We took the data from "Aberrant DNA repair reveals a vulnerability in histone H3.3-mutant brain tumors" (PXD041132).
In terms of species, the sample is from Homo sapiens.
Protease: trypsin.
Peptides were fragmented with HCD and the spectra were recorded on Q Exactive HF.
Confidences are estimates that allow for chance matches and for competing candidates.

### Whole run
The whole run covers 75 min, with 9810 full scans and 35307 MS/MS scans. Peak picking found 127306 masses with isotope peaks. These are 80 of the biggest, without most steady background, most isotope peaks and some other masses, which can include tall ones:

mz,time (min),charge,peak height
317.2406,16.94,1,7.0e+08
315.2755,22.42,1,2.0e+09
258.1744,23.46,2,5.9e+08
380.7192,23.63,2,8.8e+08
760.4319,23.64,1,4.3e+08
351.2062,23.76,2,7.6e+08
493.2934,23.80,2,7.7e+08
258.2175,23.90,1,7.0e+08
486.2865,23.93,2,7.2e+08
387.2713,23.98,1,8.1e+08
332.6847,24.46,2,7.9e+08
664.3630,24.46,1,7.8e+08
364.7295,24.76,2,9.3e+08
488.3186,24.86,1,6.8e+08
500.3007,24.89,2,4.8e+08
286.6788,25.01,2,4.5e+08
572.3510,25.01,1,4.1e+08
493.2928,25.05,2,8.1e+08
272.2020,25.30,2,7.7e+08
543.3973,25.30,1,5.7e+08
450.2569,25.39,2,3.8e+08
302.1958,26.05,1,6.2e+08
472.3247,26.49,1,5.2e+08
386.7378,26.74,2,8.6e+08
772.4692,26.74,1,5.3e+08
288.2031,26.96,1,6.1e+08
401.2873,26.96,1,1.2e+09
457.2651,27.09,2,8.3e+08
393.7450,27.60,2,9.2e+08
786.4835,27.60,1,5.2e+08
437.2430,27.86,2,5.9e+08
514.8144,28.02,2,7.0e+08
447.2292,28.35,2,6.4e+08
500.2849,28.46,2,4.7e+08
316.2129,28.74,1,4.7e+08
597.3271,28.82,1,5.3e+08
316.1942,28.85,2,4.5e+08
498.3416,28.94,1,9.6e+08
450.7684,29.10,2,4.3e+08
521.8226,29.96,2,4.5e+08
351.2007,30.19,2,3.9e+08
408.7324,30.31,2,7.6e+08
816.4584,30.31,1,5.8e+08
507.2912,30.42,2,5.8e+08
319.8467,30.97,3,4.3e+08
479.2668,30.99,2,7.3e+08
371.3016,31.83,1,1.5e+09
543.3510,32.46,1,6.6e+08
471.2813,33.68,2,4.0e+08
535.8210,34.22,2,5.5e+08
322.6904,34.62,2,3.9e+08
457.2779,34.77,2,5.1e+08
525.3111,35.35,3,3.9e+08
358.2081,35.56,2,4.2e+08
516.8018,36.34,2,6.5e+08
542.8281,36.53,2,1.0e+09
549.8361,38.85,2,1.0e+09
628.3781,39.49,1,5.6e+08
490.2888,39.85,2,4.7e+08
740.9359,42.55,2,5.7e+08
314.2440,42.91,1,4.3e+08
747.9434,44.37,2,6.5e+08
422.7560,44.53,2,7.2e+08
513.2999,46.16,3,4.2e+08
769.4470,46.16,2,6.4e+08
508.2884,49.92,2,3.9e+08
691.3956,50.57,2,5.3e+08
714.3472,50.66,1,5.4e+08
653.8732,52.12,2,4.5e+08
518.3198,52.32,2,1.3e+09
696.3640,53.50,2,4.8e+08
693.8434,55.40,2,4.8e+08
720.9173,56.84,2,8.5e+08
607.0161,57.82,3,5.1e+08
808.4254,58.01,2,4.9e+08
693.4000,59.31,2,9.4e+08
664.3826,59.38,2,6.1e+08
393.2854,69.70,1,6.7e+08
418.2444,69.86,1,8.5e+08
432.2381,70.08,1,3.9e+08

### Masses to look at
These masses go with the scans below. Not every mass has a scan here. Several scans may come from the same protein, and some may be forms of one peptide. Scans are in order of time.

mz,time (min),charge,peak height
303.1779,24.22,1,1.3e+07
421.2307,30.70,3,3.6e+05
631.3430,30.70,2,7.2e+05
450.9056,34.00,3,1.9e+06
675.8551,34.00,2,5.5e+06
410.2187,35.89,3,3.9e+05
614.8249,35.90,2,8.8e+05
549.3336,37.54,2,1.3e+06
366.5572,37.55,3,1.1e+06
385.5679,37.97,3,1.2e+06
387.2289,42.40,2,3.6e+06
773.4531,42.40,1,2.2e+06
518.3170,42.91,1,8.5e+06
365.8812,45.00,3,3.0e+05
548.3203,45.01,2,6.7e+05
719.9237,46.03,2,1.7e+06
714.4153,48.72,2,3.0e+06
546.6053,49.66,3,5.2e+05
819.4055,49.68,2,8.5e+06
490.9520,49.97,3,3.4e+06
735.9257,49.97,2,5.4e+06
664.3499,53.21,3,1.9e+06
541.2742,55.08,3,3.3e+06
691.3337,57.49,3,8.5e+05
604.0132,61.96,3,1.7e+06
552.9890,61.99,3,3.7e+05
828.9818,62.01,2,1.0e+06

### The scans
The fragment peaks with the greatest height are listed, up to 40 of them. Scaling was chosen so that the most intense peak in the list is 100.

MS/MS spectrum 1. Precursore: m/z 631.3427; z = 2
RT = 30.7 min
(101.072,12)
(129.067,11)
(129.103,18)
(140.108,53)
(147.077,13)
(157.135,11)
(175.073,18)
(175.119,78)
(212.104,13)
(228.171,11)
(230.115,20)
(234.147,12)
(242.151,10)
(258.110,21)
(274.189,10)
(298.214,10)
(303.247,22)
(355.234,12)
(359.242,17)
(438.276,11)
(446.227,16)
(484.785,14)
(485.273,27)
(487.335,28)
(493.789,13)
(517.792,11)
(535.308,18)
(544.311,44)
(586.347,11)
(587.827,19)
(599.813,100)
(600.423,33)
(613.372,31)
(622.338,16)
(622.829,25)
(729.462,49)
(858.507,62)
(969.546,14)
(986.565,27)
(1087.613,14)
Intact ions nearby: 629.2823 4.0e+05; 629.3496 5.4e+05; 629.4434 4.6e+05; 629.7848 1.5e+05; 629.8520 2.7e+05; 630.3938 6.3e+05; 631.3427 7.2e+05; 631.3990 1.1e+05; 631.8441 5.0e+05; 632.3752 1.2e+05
Fragment annotation:
m/z 175.119: y1+ +R
m/z 359.242: y2+ +K[+56.0262]
m/z 487.335: y3+ +K
m/z 600.423: y4+ +I
m/z 729.462: y5+ +E
m/z 858.507: y6+ +E
m/z 986.565: y7+ +Q
m/z 493.789: y7++
m/z 1087.613: y8+ +T
m/z 544.311: y8++
m/z 587.827: y9++ +S
m/z 175.073: b2+ +SS
m/z 969.546: y7-NH3+
m/z 484.785: y7-H2O++
m/z 485.273: y7-NH3++
m/z 535.308: y8-H2O++
m/z 258.110: b3-H2O+
m/z 147.077: a2+
m/z 622.338: precursor-H2O++
m/z 622.829: precursor-NH3++
m/z 212.104: internal-TQ-H2O
m/z 230.115: internal-TQ
m/z 101.072: imm Q
Leading candidate: SSTQEEIKK[+56.0262]R
Match confidence: 0.85
Competing matches: SSTQEEIK[+56.0262]KR, probability 0.05
The peaks do not settle the modification site.
From: Cofilin-2 (CFL2, Q9Y281)

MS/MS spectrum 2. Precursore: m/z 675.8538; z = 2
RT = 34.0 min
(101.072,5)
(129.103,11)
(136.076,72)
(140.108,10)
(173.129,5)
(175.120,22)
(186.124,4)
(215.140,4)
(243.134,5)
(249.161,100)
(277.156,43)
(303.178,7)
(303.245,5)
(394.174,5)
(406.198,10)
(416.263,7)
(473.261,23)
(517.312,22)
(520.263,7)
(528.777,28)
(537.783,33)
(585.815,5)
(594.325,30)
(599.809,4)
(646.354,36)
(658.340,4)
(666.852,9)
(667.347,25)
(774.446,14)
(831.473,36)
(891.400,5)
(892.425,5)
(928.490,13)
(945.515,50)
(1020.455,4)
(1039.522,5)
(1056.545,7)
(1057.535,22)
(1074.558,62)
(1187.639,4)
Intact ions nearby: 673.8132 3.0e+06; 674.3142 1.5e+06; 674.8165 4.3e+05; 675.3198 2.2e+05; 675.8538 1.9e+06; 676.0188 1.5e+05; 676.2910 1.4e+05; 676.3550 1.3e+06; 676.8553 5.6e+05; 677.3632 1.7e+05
Fragment annotation:
m/z 175.120: y1+ +R
m/z 303.178: y2+ +Q
m/z 416.263: y3+ +L
m/z 517.312: y4+ +T
m/z 646.354: y5+ +E
m/z 774.446: y6+ +K
m/z 831.473: y7+ +G
m/z 945.515: y8+ +N
m/z 473.261: y8++
m/z 1074.558: y9+ +E
m/z 537.783: y9++
m/z 1187.639: y10+ +L
m/z 594.325: y10++
m/z 277.156: b2+ +YL
m/z 406.198: b3+ +E
m/z 928.490: y8-NH3+
m/z 1056.545: y9-H2O+
m/z 1057.535: y9-NH3+
m/z 528.777: y9-H2O++
m/z 585.815: y10-NH3++
m/z 249.161: a2+
m/z 666.852: precursor-H2O++
m/z 667.347: precursor-NH3++
m/z 186.124: internal-GK
m/z 215.140: internal-TL
m/z 243.134: internal-LE
m/z 101.072: imm Q
m/z 136.076: imm Y
Leading candidate: YLENGKETLQR
Match confidence: 0.99
From: HLA class I histocompatibility antigen, A alpha chain (HLA-A, P04439) (or a close relative)

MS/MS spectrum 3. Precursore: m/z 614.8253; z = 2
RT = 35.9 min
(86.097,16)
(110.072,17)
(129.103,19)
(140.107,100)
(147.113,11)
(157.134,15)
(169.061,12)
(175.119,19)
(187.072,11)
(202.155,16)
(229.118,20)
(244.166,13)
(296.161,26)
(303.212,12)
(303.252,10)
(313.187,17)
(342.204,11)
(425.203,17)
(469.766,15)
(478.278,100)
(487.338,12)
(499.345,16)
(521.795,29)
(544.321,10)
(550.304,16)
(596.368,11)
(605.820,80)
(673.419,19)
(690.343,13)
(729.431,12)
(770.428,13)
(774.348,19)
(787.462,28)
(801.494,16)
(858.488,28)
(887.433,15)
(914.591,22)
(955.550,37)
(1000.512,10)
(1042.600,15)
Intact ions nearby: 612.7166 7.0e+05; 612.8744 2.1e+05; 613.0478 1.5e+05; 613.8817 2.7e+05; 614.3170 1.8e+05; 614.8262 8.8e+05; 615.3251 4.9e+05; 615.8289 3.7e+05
Fragment annotation:
m/z 147.113: y1+ +K
m/z 303.212: y2+ +R
m/z 487.338: y3+ +K[+56.0262]
m/z 673.419: y4+ +W
m/z 787.462: y5+ +N
m/z 858.488: y6+ +A
m/z 955.550: y7+ +P
m/z 478.278: y7++
m/z 521.795: y8++ +S
m/z 550.304: y9++ +G
m/z 187.072: b2+ +EG
m/z 129.103: y1-H2O+
m/z 770.428: y5-NH3+
m/z 469.766: y7-NH3++
m/z 169.061: b2-H2O+
m/z 605.820: precursor-H2O++
Leading candidate: EGSPANWK[+56.0262]RK
Match confidence: 0.90
From: Actin-like protein 6A (ACTL6A, O96019)

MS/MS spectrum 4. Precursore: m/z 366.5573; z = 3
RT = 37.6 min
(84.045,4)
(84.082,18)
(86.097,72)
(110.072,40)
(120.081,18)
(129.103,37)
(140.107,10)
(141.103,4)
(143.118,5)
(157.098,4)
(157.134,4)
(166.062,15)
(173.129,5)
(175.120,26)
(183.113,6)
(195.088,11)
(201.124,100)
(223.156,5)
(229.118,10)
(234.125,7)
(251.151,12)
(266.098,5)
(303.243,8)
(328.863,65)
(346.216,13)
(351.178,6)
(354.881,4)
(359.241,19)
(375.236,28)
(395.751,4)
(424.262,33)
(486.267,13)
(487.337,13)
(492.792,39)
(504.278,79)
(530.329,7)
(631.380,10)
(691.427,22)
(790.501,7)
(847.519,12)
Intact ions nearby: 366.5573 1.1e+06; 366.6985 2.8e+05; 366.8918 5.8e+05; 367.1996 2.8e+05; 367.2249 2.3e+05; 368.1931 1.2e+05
Fragment annotation:
m/z 175.120: y1+ +R
m/z 359.241: y2+ +K[+56.0262]
m/z 487.337: y3+ +K
m/z 691.427: y5+ +GF
m/z 346.216: y5++
m/z 790.501: y6+ +V
m/z 395.751: y6++
m/z 847.519: y7+ +G
m/z 424.262: y7++
m/z 492.792: y8++ +H
m/z 328.863: y8+++
m/z 251.151: b2+ +IH
m/z 223.156: a2+
m/z 129.103: internal-GV-CO
m/z 157.098: internal-GV
m/z 195.088: internal-HG
m/z 351.178: internal-HGVG
m/z 84.082: imm K-NH3
m/z 86.097: imm L/I
m/z 110.072: imm H
m/z 120.081: imm F
Leading candidate: IHGVGFKK[+56.0262]R
Match confidence: 0.90
From: Large ribosomal subunit protein eL31 (RPL31, P62899)

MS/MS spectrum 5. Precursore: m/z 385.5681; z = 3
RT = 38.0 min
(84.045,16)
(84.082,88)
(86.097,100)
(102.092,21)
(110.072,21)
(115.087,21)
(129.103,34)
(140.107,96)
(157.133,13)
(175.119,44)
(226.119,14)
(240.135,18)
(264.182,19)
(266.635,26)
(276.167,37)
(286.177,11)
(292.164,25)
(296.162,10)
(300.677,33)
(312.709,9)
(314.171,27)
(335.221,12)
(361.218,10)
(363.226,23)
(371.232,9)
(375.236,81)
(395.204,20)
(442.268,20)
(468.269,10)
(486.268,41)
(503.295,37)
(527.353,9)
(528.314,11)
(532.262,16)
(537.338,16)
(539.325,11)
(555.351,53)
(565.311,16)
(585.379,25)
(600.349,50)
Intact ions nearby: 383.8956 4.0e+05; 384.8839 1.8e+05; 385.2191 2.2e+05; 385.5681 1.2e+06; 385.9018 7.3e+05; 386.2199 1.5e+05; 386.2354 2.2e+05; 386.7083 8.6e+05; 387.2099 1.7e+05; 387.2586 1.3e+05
Fragment annotation:
m/z 175.119: y1+ +R
m/z 276.167: y2+ +T
m/z 375.236: y3+ +V
m/z 503.295: y4+ +Q
m/z 600.349: y5+ +P
m/z 300.677: y5++
m/z 442.268: b3+ +KEK[+56.0262]
m/z 555.351: b4+ +L
m/z 486.268: y4-NH3+
m/z 292.164: y5-NH3++
m/z 240.135: b2-H2O+
m/z 537.338: b4-H2O+
m/z 527.353: a4+
m/z 226.119: internal-PQ
m/z 286.177: internal-EK[+56.0262]-CO
m/z 296.162: internal-EK[+56.0262]-H2O
m/z 314.171: internal-EK[+56.0262]
m/z 84.045: imm E-H2O
m/z 84.082: imm K-NH3
m/z 86.097: imm L/I
Leading candidate: KEK[+56.0262]LPQVTR
Match confidence: 0.45
Competing matches: K[+56.0262]EKLPQVTR, probability 0.30; [+56.0262]-KEKLPQVTR, probability 0.15
The peaks do not settle the modification site.
From: Actin-like protein 6A (ACTL6A, O96019)

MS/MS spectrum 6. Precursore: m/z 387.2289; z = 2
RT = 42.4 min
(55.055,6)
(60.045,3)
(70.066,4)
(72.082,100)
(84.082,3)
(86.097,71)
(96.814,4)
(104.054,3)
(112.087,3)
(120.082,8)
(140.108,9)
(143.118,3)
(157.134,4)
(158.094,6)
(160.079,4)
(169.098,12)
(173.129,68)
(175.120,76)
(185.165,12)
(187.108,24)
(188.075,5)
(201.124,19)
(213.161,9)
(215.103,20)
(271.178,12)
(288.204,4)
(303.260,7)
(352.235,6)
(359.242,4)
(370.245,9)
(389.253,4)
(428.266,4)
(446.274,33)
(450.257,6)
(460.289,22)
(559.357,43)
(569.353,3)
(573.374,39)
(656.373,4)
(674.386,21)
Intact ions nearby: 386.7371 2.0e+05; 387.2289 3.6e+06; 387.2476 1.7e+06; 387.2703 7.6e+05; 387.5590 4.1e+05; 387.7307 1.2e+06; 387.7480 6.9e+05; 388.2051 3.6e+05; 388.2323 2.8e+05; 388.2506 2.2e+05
Fragment annotation:
m/z 175.120: y1+ +R
m/z 288.204: y2+ +L
m/z 389.253: y3+ +T
m/z 446.274: y4+ +G
m/z 559.357: y5+ +L
m/z 674.386: y6+ +D
m/z 215.103: b2+ +VD
m/z 158.094: y1-NH3+
m/z 271.178: y2-NH3+
m/z 428.266: y4-H2O+
m/z 656.373: y6-H2O+
m/z 187.108: a2+
m/z 72.082: imm V
m/z 86.097: imm L/I
m/z 112.087: imm R-NH3
Leading candidate: VDLGTLR
Match confidence: 0.98
From: HLA class I histocompatibility antigen, A alpha chain (HLA-A, P04439)

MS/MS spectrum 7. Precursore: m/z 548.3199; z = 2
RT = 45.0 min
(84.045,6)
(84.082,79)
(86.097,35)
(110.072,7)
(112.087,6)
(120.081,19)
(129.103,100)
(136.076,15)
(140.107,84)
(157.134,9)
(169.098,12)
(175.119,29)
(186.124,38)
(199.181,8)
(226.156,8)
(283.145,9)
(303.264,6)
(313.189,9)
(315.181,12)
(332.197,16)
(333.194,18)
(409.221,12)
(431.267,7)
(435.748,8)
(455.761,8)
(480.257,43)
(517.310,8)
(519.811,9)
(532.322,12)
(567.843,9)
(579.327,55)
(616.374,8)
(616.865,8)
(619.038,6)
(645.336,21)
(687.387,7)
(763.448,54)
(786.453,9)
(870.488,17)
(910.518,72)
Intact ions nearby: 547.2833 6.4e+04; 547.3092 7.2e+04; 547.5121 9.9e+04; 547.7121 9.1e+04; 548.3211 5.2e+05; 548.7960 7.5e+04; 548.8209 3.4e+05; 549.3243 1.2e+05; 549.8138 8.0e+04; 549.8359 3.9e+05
Fragment annotation:
m/z 175.119: y1+ +R
m/z 409.221: y3+ +SF
m/z 480.257: y4+ +A
m/z 579.327: y5+ +V
m/z 763.448: y6+ +K[+56.0262]
m/z 910.518: y7+ +F
m/z 455.761: y7++
m/z 519.811: y8++ +K
m/z 186.124: b2+ +GK
m/z 333.194: b3+ +F
m/z 517.310: b4+ +K[+56.0262]
m/z 169.098: b2-NH3+
m/z 315.181: b3-H2O+
m/z 332.197: internal-FK[+56.0262]
m/z 431.267: internal-FK[+56.0262]V
m/z 84.082: imm K-NH3
m/z 112.087: imm R-NH3
m/z 120.081: imm F
Leading candidate: GKFK[+56.0262]VASFR
Match confidence: 0.90
From: Phosphatidylethanolamine-binding protein 1 (PEBP1, P30086)

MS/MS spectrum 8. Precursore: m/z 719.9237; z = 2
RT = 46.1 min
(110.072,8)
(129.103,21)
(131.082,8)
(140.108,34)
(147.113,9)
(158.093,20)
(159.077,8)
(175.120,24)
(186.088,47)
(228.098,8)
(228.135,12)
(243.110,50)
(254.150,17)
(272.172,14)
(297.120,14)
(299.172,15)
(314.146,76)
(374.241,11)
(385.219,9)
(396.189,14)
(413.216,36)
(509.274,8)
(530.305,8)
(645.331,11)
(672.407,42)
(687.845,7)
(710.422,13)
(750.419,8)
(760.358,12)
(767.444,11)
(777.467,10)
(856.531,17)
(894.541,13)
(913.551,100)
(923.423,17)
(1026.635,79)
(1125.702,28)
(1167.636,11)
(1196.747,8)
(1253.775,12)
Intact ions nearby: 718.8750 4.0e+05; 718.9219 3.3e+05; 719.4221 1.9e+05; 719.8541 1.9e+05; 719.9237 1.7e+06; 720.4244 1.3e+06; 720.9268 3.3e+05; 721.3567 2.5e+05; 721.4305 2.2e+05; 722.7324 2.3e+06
Fragment annotation:
m/z 147.113: y1+ +K
m/z 374.241: y3+ +NI
m/z 672.407: y6+ +GGK[+56.0262]
m/z 856.531: y7+ +K[+56.0262]
m/z 913.551: y8+ +G
m/z 1026.635: y9+ +I
m/z 1125.702: y10+ +V
m/z 1196.747: y11+ +A
m/z 186.088: b2+ +NA
m/z 243.110: b3+ +G
m/z 314.146: b4+ +A
m/z 413.216: b5+ +V
m/z 767.444: b8+ +IGK[+56.0262]
m/z 129.103: y1-H2O+
m/z 297.120: b4-NH3+
m/z 396.189: b5-NH3+
m/z 509.274: b6-NH3+
m/z 750.419: b8-NH3+
m/z 158.093: a2+
m/z 385.219: a5+
m/z 228.135: internal-NI
m/z 299.172: internal-K[+56.0262]N
Leading candidate: NAGAVIGK[+56.0262]GGK[+56.0262]NIK
Match confidence: 0.90
From: Heterogeneous nuclear ribonucleoprotein K (HNRNPK, P61978)

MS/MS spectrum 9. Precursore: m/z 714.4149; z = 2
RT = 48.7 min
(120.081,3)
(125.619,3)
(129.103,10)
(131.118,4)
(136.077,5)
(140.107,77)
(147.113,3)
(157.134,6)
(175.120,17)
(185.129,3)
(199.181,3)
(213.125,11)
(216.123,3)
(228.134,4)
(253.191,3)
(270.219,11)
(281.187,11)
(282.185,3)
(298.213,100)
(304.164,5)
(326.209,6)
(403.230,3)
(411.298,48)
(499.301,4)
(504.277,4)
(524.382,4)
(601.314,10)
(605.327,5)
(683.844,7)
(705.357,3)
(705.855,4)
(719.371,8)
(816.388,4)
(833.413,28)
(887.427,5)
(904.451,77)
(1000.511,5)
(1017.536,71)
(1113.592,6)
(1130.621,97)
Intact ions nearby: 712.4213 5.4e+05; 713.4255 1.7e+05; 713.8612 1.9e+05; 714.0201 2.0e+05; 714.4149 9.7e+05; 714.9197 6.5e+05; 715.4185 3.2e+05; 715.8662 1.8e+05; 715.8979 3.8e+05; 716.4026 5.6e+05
Fragment annotation:
m/z 175.120: y1+ +R
m/z 304.164: y2+ +E
m/z 403.230: y3+ +V
m/z 504.277: y4+ +T
m/z 605.327: y5+ +T
m/z 719.371: y6+ +N
m/z 833.413: y7+ +N
m/z 904.451: y8+ +A
m/z 1017.536: y9+ +I
m/z 1130.621: y10+ +L
m/z 298.213: b2+ +LK[+56.0262]
m/z 411.298: b3+ +L
m/z 524.382: b4+ +I
m/z 816.388: y7-NH3+
m/z 887.427: y8-NH3+
m/z 1000.511: y9-NH3+
m/z 1113.592: y10-NH3+
m/z 281.187: b2-NH3+
m/z 270.219: a2+
m/z 157.134: internal-IA-CO
m/z 185.129: internal-IA
Leading candidate: LK[+56.0262]LIANNTTVER
Match confidence: 0.90
From: Actin-like protein 6A (ACTL6A, O96019)

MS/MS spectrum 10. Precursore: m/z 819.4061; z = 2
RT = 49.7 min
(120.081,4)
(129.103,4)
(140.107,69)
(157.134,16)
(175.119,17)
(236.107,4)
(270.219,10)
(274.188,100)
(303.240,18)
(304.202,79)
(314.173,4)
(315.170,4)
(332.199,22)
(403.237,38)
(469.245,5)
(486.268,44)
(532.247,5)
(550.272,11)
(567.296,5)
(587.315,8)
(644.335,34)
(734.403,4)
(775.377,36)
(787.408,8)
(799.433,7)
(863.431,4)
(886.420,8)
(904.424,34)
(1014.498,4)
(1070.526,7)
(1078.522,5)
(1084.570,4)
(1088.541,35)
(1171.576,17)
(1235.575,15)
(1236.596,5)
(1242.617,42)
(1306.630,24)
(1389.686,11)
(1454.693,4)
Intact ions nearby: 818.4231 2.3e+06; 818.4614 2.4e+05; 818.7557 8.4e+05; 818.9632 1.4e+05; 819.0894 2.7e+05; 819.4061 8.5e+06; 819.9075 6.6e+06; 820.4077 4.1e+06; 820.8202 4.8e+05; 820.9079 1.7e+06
Fragment annotation:
m/z 175.119: y1+ +R
m/z 274.188: y2+ +V
m/z 486.268: y4+ +PD
m/z 587.315: y5+ +T
m/z 644.335: y6+ +G
m/z 775.377: y7+ +M
m/z 904.424: y8+ +E
m/z 1088.541: y9+ +K[+56.0262]
m/z 1235.575: y10+ +M[+15.9949]
m/z 1306.630: y11+ +A
m/z 332.199: b2+ +K[+56.0262]F
m/z 403.237: b3+ +A
m/z 550.272: b4+ +M[+15.9949]
m/z 734.403: b5+ +K[+56.0262]
m/z 863.431: b6+ +E
m/z 469.245: y4-NH3+
m/z 886.420: y8-H2O+
m/z 1070.526: y9-H2O+
m/z 1171.576: y10-CH4SO+
m/z 1242.617: y11-CH4SO+
m/z 1389.686: y12-CH4SO+
m/z 315.170: b2-NH3+
m/z 799.433: b6-CH4SO+
m/z 157.134: a1+
m/z 304.202: a2+
m/z 787.408: precursor-CH4SO++
m/z 314.173: internal-K[+56.0262]E
m/z 532.247: internal-AM[+15.9949]K[+56.0262]E
m/z 120.081: imm F
Leading candidate: K[+56.0262]FAM[+15.9949]K[+56.0262]EMGTPDVR
Match confidence: 0.90
From: Large ribosomal subunit protein eL31 (RPL31, P62899)

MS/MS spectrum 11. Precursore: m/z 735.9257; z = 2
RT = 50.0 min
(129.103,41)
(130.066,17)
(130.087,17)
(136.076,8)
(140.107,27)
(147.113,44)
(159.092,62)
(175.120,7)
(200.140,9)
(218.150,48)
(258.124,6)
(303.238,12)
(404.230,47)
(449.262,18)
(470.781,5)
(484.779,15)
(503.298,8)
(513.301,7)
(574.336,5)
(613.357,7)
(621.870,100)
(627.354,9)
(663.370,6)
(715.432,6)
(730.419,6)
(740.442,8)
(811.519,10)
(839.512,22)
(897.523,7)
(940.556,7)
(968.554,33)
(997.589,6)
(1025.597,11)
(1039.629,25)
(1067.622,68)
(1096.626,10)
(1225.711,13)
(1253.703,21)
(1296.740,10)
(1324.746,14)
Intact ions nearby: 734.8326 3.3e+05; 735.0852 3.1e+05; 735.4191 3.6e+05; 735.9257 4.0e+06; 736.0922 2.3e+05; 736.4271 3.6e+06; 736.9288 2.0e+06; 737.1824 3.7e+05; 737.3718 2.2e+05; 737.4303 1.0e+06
Fragment annotation:
m/z 147.113: y1+ +K
m/z 218.150: y2+ +A
m/z 404.230: y3+ +W
m/z 503.298: y4+ +V
m/z 574.336: y5+ +A
m/z 621.870: y10++
m/z 897.523: b7+
m/z 449.262: b7++
m/z 968.554: b8+ +A
m/z 484.779: b8++
m/z 1067.622: b9+ +V
m/z 1253.703: b10+ +W
m/z 627.354: b10++
m/z 1324.746: b11+ +A
m/z 129.103: y1-H2O+
m/z 130.087: y1-NH3+
m/z 200.140: y2-H2O+
m/z 1225.711: y10-NH3+
m/z 613.357: y10-NH3++
m/z 940.556: a8+
m/z 1039.629: a9+
m/z 1296.740: a11+
m/z 258.124: internal-WA
m/z 159.092: imm W
Leading candidate: IDTRLNK[+56.0262]AVWAK
Match confidence: 0.90
From: Large ribosomal subunit protein eL31 (RPL31, P62899)

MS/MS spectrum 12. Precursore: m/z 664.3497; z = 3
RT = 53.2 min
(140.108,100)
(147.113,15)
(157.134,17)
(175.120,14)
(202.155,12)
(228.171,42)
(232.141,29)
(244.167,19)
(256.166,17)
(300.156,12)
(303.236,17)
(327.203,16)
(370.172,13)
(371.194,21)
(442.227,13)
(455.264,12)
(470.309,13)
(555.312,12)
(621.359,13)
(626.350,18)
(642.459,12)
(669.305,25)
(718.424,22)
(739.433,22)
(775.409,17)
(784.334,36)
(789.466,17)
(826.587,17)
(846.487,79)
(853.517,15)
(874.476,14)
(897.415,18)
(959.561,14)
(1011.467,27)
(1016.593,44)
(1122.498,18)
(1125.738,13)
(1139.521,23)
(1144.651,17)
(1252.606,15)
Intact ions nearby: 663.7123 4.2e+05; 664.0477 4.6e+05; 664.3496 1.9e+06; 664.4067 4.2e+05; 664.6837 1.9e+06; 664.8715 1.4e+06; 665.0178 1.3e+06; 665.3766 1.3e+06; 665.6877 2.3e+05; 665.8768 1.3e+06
Fragment annotation:
m/z 175.120: y1+ +R
m/z 232.141: y2+ +G
m/z 669.305: y6+
m/z 784.334: y7+ +D
m/z 897.415: y8+ +L
m/z 1011.467: y9+ +N
m/z 1139.521: y10+ +Q
m/z 1252.606: y11+ +I
m/z 775.409: y13++ +K[+56.0262]L
m/z 256.166: b2+ +K[+56.0262]A
m/z 327.203: b3+ +A
m/z 442.227: b4+ +D
m/z 626.350: b5+ +K[+56.0262]
m/z 739.433: b6+ +L
m/z 1122.498: y10-NH3+
m/z 157.134: a1+
m/z 228.171: a2+
m/z 300.156: internal-DK[+56.0262]
m/z 371.194: internal-ADK[+56.0262]
Leading candidate: K[+56.0262]AADK[+56.0262]LIQNLDANHDGR
Match confidence: 0.85
From: Protein S100-A16 (S100A16, Q96FQ6)

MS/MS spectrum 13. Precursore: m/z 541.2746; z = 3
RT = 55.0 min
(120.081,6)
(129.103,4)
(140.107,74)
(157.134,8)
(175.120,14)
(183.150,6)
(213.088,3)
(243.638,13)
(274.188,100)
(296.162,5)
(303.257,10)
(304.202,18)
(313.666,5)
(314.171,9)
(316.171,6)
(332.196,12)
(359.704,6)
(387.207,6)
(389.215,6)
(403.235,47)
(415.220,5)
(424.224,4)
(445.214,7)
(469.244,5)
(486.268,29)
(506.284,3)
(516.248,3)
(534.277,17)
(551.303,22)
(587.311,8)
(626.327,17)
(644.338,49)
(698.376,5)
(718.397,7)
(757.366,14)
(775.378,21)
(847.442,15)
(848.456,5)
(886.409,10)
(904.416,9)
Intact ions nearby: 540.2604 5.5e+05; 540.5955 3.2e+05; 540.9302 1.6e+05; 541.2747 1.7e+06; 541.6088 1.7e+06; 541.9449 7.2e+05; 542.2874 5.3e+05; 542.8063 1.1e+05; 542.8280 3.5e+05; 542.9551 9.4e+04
Against scan 10, this peptide measures about 16.00 Da lighter. Shared peaks include scan 10's b3+, y1+, y2+, y4+, y5+, y6+, y7+ and y8+. Moved by the same mass: that scan's b4+ to 534.277, b5+ to 718.397, b6+ to 847.442.
Fragment annotation:
m/z 175.120: y1+ +R
m/z 274.188: y2+ +V
m/z 389.215: y3+ +D
m/z 486.268: y4+ +P
m/z 243.638: y4++
m/z 587.311: y5+ +T
m/z 644.338: y6+ +G
m/z 775.378: y7+ +M
m/z 904.416: y8+ +E
m/z 332.196: b2+ +K[+56.0262]F
m/z 403.235: b3+ +A
m/z 534.277: b4+ +M
m/z 718.397: b5+ +K[+56.0262]
m/z 359.704: b5++
m/z 847.442: b6+ +E
m/z 424.224: b6++
m/z 469.244: y4-NH3+
m/z 626.327: y6-H2O+
m/z 313.666: y6-H2O++
m/z 757.366: y7-H2O+
m/z 886.409: y8-H2O+
m/z 415.220: b6-H2O++
m/z 157.134: a1+
m/z 304.202: a2+
m/z 506.284: a4+
m/z 213.088: internal-PD
m/z 296.162: internal-K[+56.0262]E-H2O
m/z 314.171: internal-K[+56.0262]E
m/z 316.171: internal-MK[+56.0262]
m/z 387.207: internal-AMK[+56.0262]
m/z 445.214: internal-MK[+56.0262]E
m/z 516.248: internal-AMK[+56.0262]E
m/z 120.081: imm F
Leading candidate: K[+56.0262]FAMK[+56.0262]EMGTPDVR
Match confidence: 0.55
Competing matches: [+56.0262]-KFAMK[+56.0262]EMGTPDVR, probability 0.30
The peaks do not settle the modification site.
From: Large ribosomal subunit protein eL31 (RPL31, P62899)

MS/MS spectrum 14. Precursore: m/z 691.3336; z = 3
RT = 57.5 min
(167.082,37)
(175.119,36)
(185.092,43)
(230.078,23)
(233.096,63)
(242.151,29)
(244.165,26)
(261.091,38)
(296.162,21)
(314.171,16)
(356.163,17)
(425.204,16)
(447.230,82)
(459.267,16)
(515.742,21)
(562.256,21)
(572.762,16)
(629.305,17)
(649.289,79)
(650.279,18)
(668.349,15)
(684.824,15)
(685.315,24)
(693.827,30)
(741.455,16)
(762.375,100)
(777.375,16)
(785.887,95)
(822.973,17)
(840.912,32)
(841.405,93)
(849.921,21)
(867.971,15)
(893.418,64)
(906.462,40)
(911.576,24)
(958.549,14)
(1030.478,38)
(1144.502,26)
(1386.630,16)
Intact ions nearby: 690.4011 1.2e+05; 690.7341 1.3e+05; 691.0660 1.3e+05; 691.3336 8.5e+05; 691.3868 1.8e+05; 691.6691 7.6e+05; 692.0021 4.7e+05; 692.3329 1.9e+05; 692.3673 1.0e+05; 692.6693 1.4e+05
Fragment annotation:
m/z 175.119: y1+ +R
m/z 447.230: y4+ +TGN
m/z 562.256: y5+ +D
m/z 649.289: y6+ +S
m/z 762.375: y7+ +L
m/z 893.418: y8+ +M
m/z 1030.478: y9+ +H
m/z 515.742: y9++
m/z 1144.502: y10+ +N
m/z 572.762: y10++
m/z 629.305: y11++ +L
m/z 1386.630: y12+ +E
m/z 693.827: y12++
m/z 785.887: y13++ +K[+56.0262]
m/z 849.921: y14++ +Q
m/z 906.462: y15++ +L
m/z 261.091: b2+ +EM
m/z 684.824: y12-H2O++
m/z 685.315: y12-NH3++
m/z 777.375: y13-NH3++
m/z 840.912: y14-H2O++
m/z 841.405: y14-NH3++
m/z 356.163: b3-H2O+
m/z 668.349: b5-H2O+
m/z 233.096: a2+
m/z 242.151: internal-LQ
m/z 296.162: internal-K[+56.0262]E-H2O
m/z 314.171: internal-K[+56.0262]E
Leading candidate: EMLQK[+56.0262]ELNHMLSDTGNR
Match confidence: 0.90
From: Protein S100-A16 (S100A16, Q96FQ6)

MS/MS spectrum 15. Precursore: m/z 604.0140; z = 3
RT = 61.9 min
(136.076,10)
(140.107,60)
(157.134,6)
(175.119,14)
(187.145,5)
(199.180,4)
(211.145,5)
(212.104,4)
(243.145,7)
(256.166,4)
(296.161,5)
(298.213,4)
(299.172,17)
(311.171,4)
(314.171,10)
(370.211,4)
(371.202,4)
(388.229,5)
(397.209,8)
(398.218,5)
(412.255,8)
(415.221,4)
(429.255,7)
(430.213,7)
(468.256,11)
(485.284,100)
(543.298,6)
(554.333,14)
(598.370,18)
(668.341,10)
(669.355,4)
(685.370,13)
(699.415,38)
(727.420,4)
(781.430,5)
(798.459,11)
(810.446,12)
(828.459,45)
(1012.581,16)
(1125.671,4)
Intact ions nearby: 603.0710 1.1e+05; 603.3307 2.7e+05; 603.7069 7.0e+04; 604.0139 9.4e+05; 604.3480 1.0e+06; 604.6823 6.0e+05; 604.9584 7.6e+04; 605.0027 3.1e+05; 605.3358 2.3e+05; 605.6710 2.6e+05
Fragment annotation:
m/z 175.119: y1+ +R
m/z 388.229: y3+ +NV
m/z 485.284: y4+ +P
m/z 243.145: y4++
m/z 598.370: y5+ +L
m/z 699.415: y6+ +T
m/z 828.459: y7+ +E
m/z 1012.581: y8+ +K[+56.0262]
m/z 1125.671: y9+ +I
m/z 256.166: b3+ +AAI
m/z 370.211: b4+ +N
m/z 554.333: b5+ +K[+56.0262]
m/z 685.370: b6+ +M
m/z 798.459: b7+ +I
m/z 371.202: y3-NH3+
m/z 468.256: y4-NH3+
m/z 810.446: y7-H2O+
m/z 668.341: b6-NH3+
m/z 781.430: b7-NH3+
m/z 211.145: internal-LP
m/z 212.104: internal-PN
m/z 296.161: internal-K[+56.0262]E-H2O
m/z 298.213: internal-IK[+56.0262]
m/z 299.172: internal-NK[+56.0262]
m/z 311.171: internal-PNV
m/z 314.171: internal-K[+56.0262]E
m/z 397.209: internal-K[+56.0262]ET-H2O
m/z 412.255: internal-INK[+56.0262]
m/z 415.221: internal-K[+56.0262]ET
m/z 429.255: internal-K[+56.0262]MI
m/z 430.213: internal-NK[+56.0262]M
m/z 543.298: internal-INK[+56.0262]M
Leading candidate: AAINK[+56.0262]MIK[+56.0262]ETLPNVR
Match confidence: 0.90
From: Protein Dr1 (DR1, Q01658)

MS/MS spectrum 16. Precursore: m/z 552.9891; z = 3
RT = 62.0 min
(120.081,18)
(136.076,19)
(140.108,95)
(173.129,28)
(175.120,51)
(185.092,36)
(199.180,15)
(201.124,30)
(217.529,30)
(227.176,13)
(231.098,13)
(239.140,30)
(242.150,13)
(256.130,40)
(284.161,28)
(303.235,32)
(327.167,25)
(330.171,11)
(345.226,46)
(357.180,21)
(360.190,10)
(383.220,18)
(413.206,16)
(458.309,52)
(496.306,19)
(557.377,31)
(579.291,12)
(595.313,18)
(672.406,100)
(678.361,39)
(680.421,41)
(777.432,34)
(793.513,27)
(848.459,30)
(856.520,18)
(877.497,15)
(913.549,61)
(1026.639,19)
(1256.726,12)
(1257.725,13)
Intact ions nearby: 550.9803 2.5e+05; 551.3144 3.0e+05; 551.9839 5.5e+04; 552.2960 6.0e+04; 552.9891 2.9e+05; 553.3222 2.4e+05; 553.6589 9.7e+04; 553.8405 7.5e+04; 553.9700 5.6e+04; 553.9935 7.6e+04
Fragment annotation:
m/z 175.120: y1+ +R
m/z 345.226: y3+ +GL
m/z 458.309: y4+ +I
m/z 557.377: y5+ +V
m/z 672.406: y6+ +D
m/z 856.520: y7+ +K[+56.0262]
m/z 913.549: y8+ +G
m/z 1026.639: y9+ +I
m/z 1256.726: y11+ +TE
m/z 201.124: b2+ +VT
m/z 284.161: b3-H2O+
m/z 173.129: a2+
m/z 231.098: internal-TE
m/z 242.150: internal-GK[+56.0262]
m/z 357.180: internal-GK[+56.0262]D
m/z 1257.725: y11+ isotope
Leading candidate: VTTVTEIGK[+56.0262]DVIGLR
Match confidence: 0.90
From: Coatomer subunit alpha (COPA, P53621)

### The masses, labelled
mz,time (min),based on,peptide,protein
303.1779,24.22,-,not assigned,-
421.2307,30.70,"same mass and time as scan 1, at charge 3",SSTQEEIKK[+56.0262]R (site uncertain),CFL2
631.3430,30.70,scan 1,SSTQEEIKK[+56.0262]R (site uncertain),CFL2
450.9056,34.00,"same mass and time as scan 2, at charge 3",YLENGKETLQR,HLA-A (or a close relative)
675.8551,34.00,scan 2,YLENGKETLQR,HLA-A (or a close relative)
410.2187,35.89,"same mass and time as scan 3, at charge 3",EGSPANWK[+56.0262]RK,ACTL6A
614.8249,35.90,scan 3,EGSPANWK[+56.0262]RK,ACTL6A
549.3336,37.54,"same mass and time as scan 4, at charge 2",IHGVGFKK[+56.0262]R,RPL31
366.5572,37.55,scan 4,IHGVGFKK[+56.0262]R,RPL31
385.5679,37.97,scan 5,KEK[+56.0262]LPQVTR (site uncertain),ACTL6A
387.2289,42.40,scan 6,VDLGTLR,HLA-A
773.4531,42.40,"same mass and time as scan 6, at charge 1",VDLGTLR,HLA-A
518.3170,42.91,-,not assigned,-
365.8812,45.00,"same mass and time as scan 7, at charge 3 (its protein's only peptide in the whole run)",GKFK[+56.0262]VASFR,PEBP1 (rests on one peptide)
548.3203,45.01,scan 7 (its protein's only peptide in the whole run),GKFK[+56.0262]VASFR,PEBP1 (rests on one peptide)
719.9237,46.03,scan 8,NAGAVIGK[+56.0262]GGK[+56.0262]NIK,HNRNPK
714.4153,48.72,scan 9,LK[+56.0262]LIANNTTVER,ACTL6A
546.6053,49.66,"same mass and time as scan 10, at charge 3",K[+56.0262]FAM[+15.9949]K[+56.0262]EMGTPDVR,RPL31
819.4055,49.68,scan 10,K[+56.0262]FAM[+15.9949]K[+56.0262]EMGTPDVR,RPL31
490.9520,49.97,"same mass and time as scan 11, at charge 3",IDTRLNK[+56.0262]AVWAK,RPL31
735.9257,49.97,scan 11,IDTRLNK[+56.0262]AVWAK,RPL31
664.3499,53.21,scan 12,K[+56.0262]AADK[+56.0262]LIQNLDANHDGR,S100A16
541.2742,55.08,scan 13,K[+56.0262]FAMK[+56.0262]EMGTPDVR (site uncertain),RPL31
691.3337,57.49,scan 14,EMLQK[+56.0262]ELNHMLSDTGNR,S100A16
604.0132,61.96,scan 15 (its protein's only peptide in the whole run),AAINK[+56.0262]MIK[+56.0262]ETLPNVR,DR1 (rests on one peptide)
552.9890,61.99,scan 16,VTTVTEIGK[+56.0262]DVIGLR,COPA
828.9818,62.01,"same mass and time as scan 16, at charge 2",VTTVTEIGK[+56.0262]DVIGLR,COPA

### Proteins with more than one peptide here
- Scans 2 and 6: 2 peptides of HLA class I histocompatibility antigen, A alpha chain (HLA-A, P04439). These scans cover residues 100-106 and 195-205 of its 365 residues. 1 of the peptides could also come from a close relative.
- Scans 3, 5 and 9: 3 peptides of Actin-like protein 6A (ACTL6A, O96019). These scans cover residues 231-248 and 378-389 of its 429 residues.
- Scans 4, 10, 11 and 13: 3 peptides of Large ribosomal subunit protein eL31 (RPL31, P62899). These scans cover residues 33-41 and 51-75 of its 125 residues.
- Scans 12 and 14: 2 peptides of Protein S100-A16 (S100A16, Q96FQ6). These scans cover residues 40-73 of its 103 residues.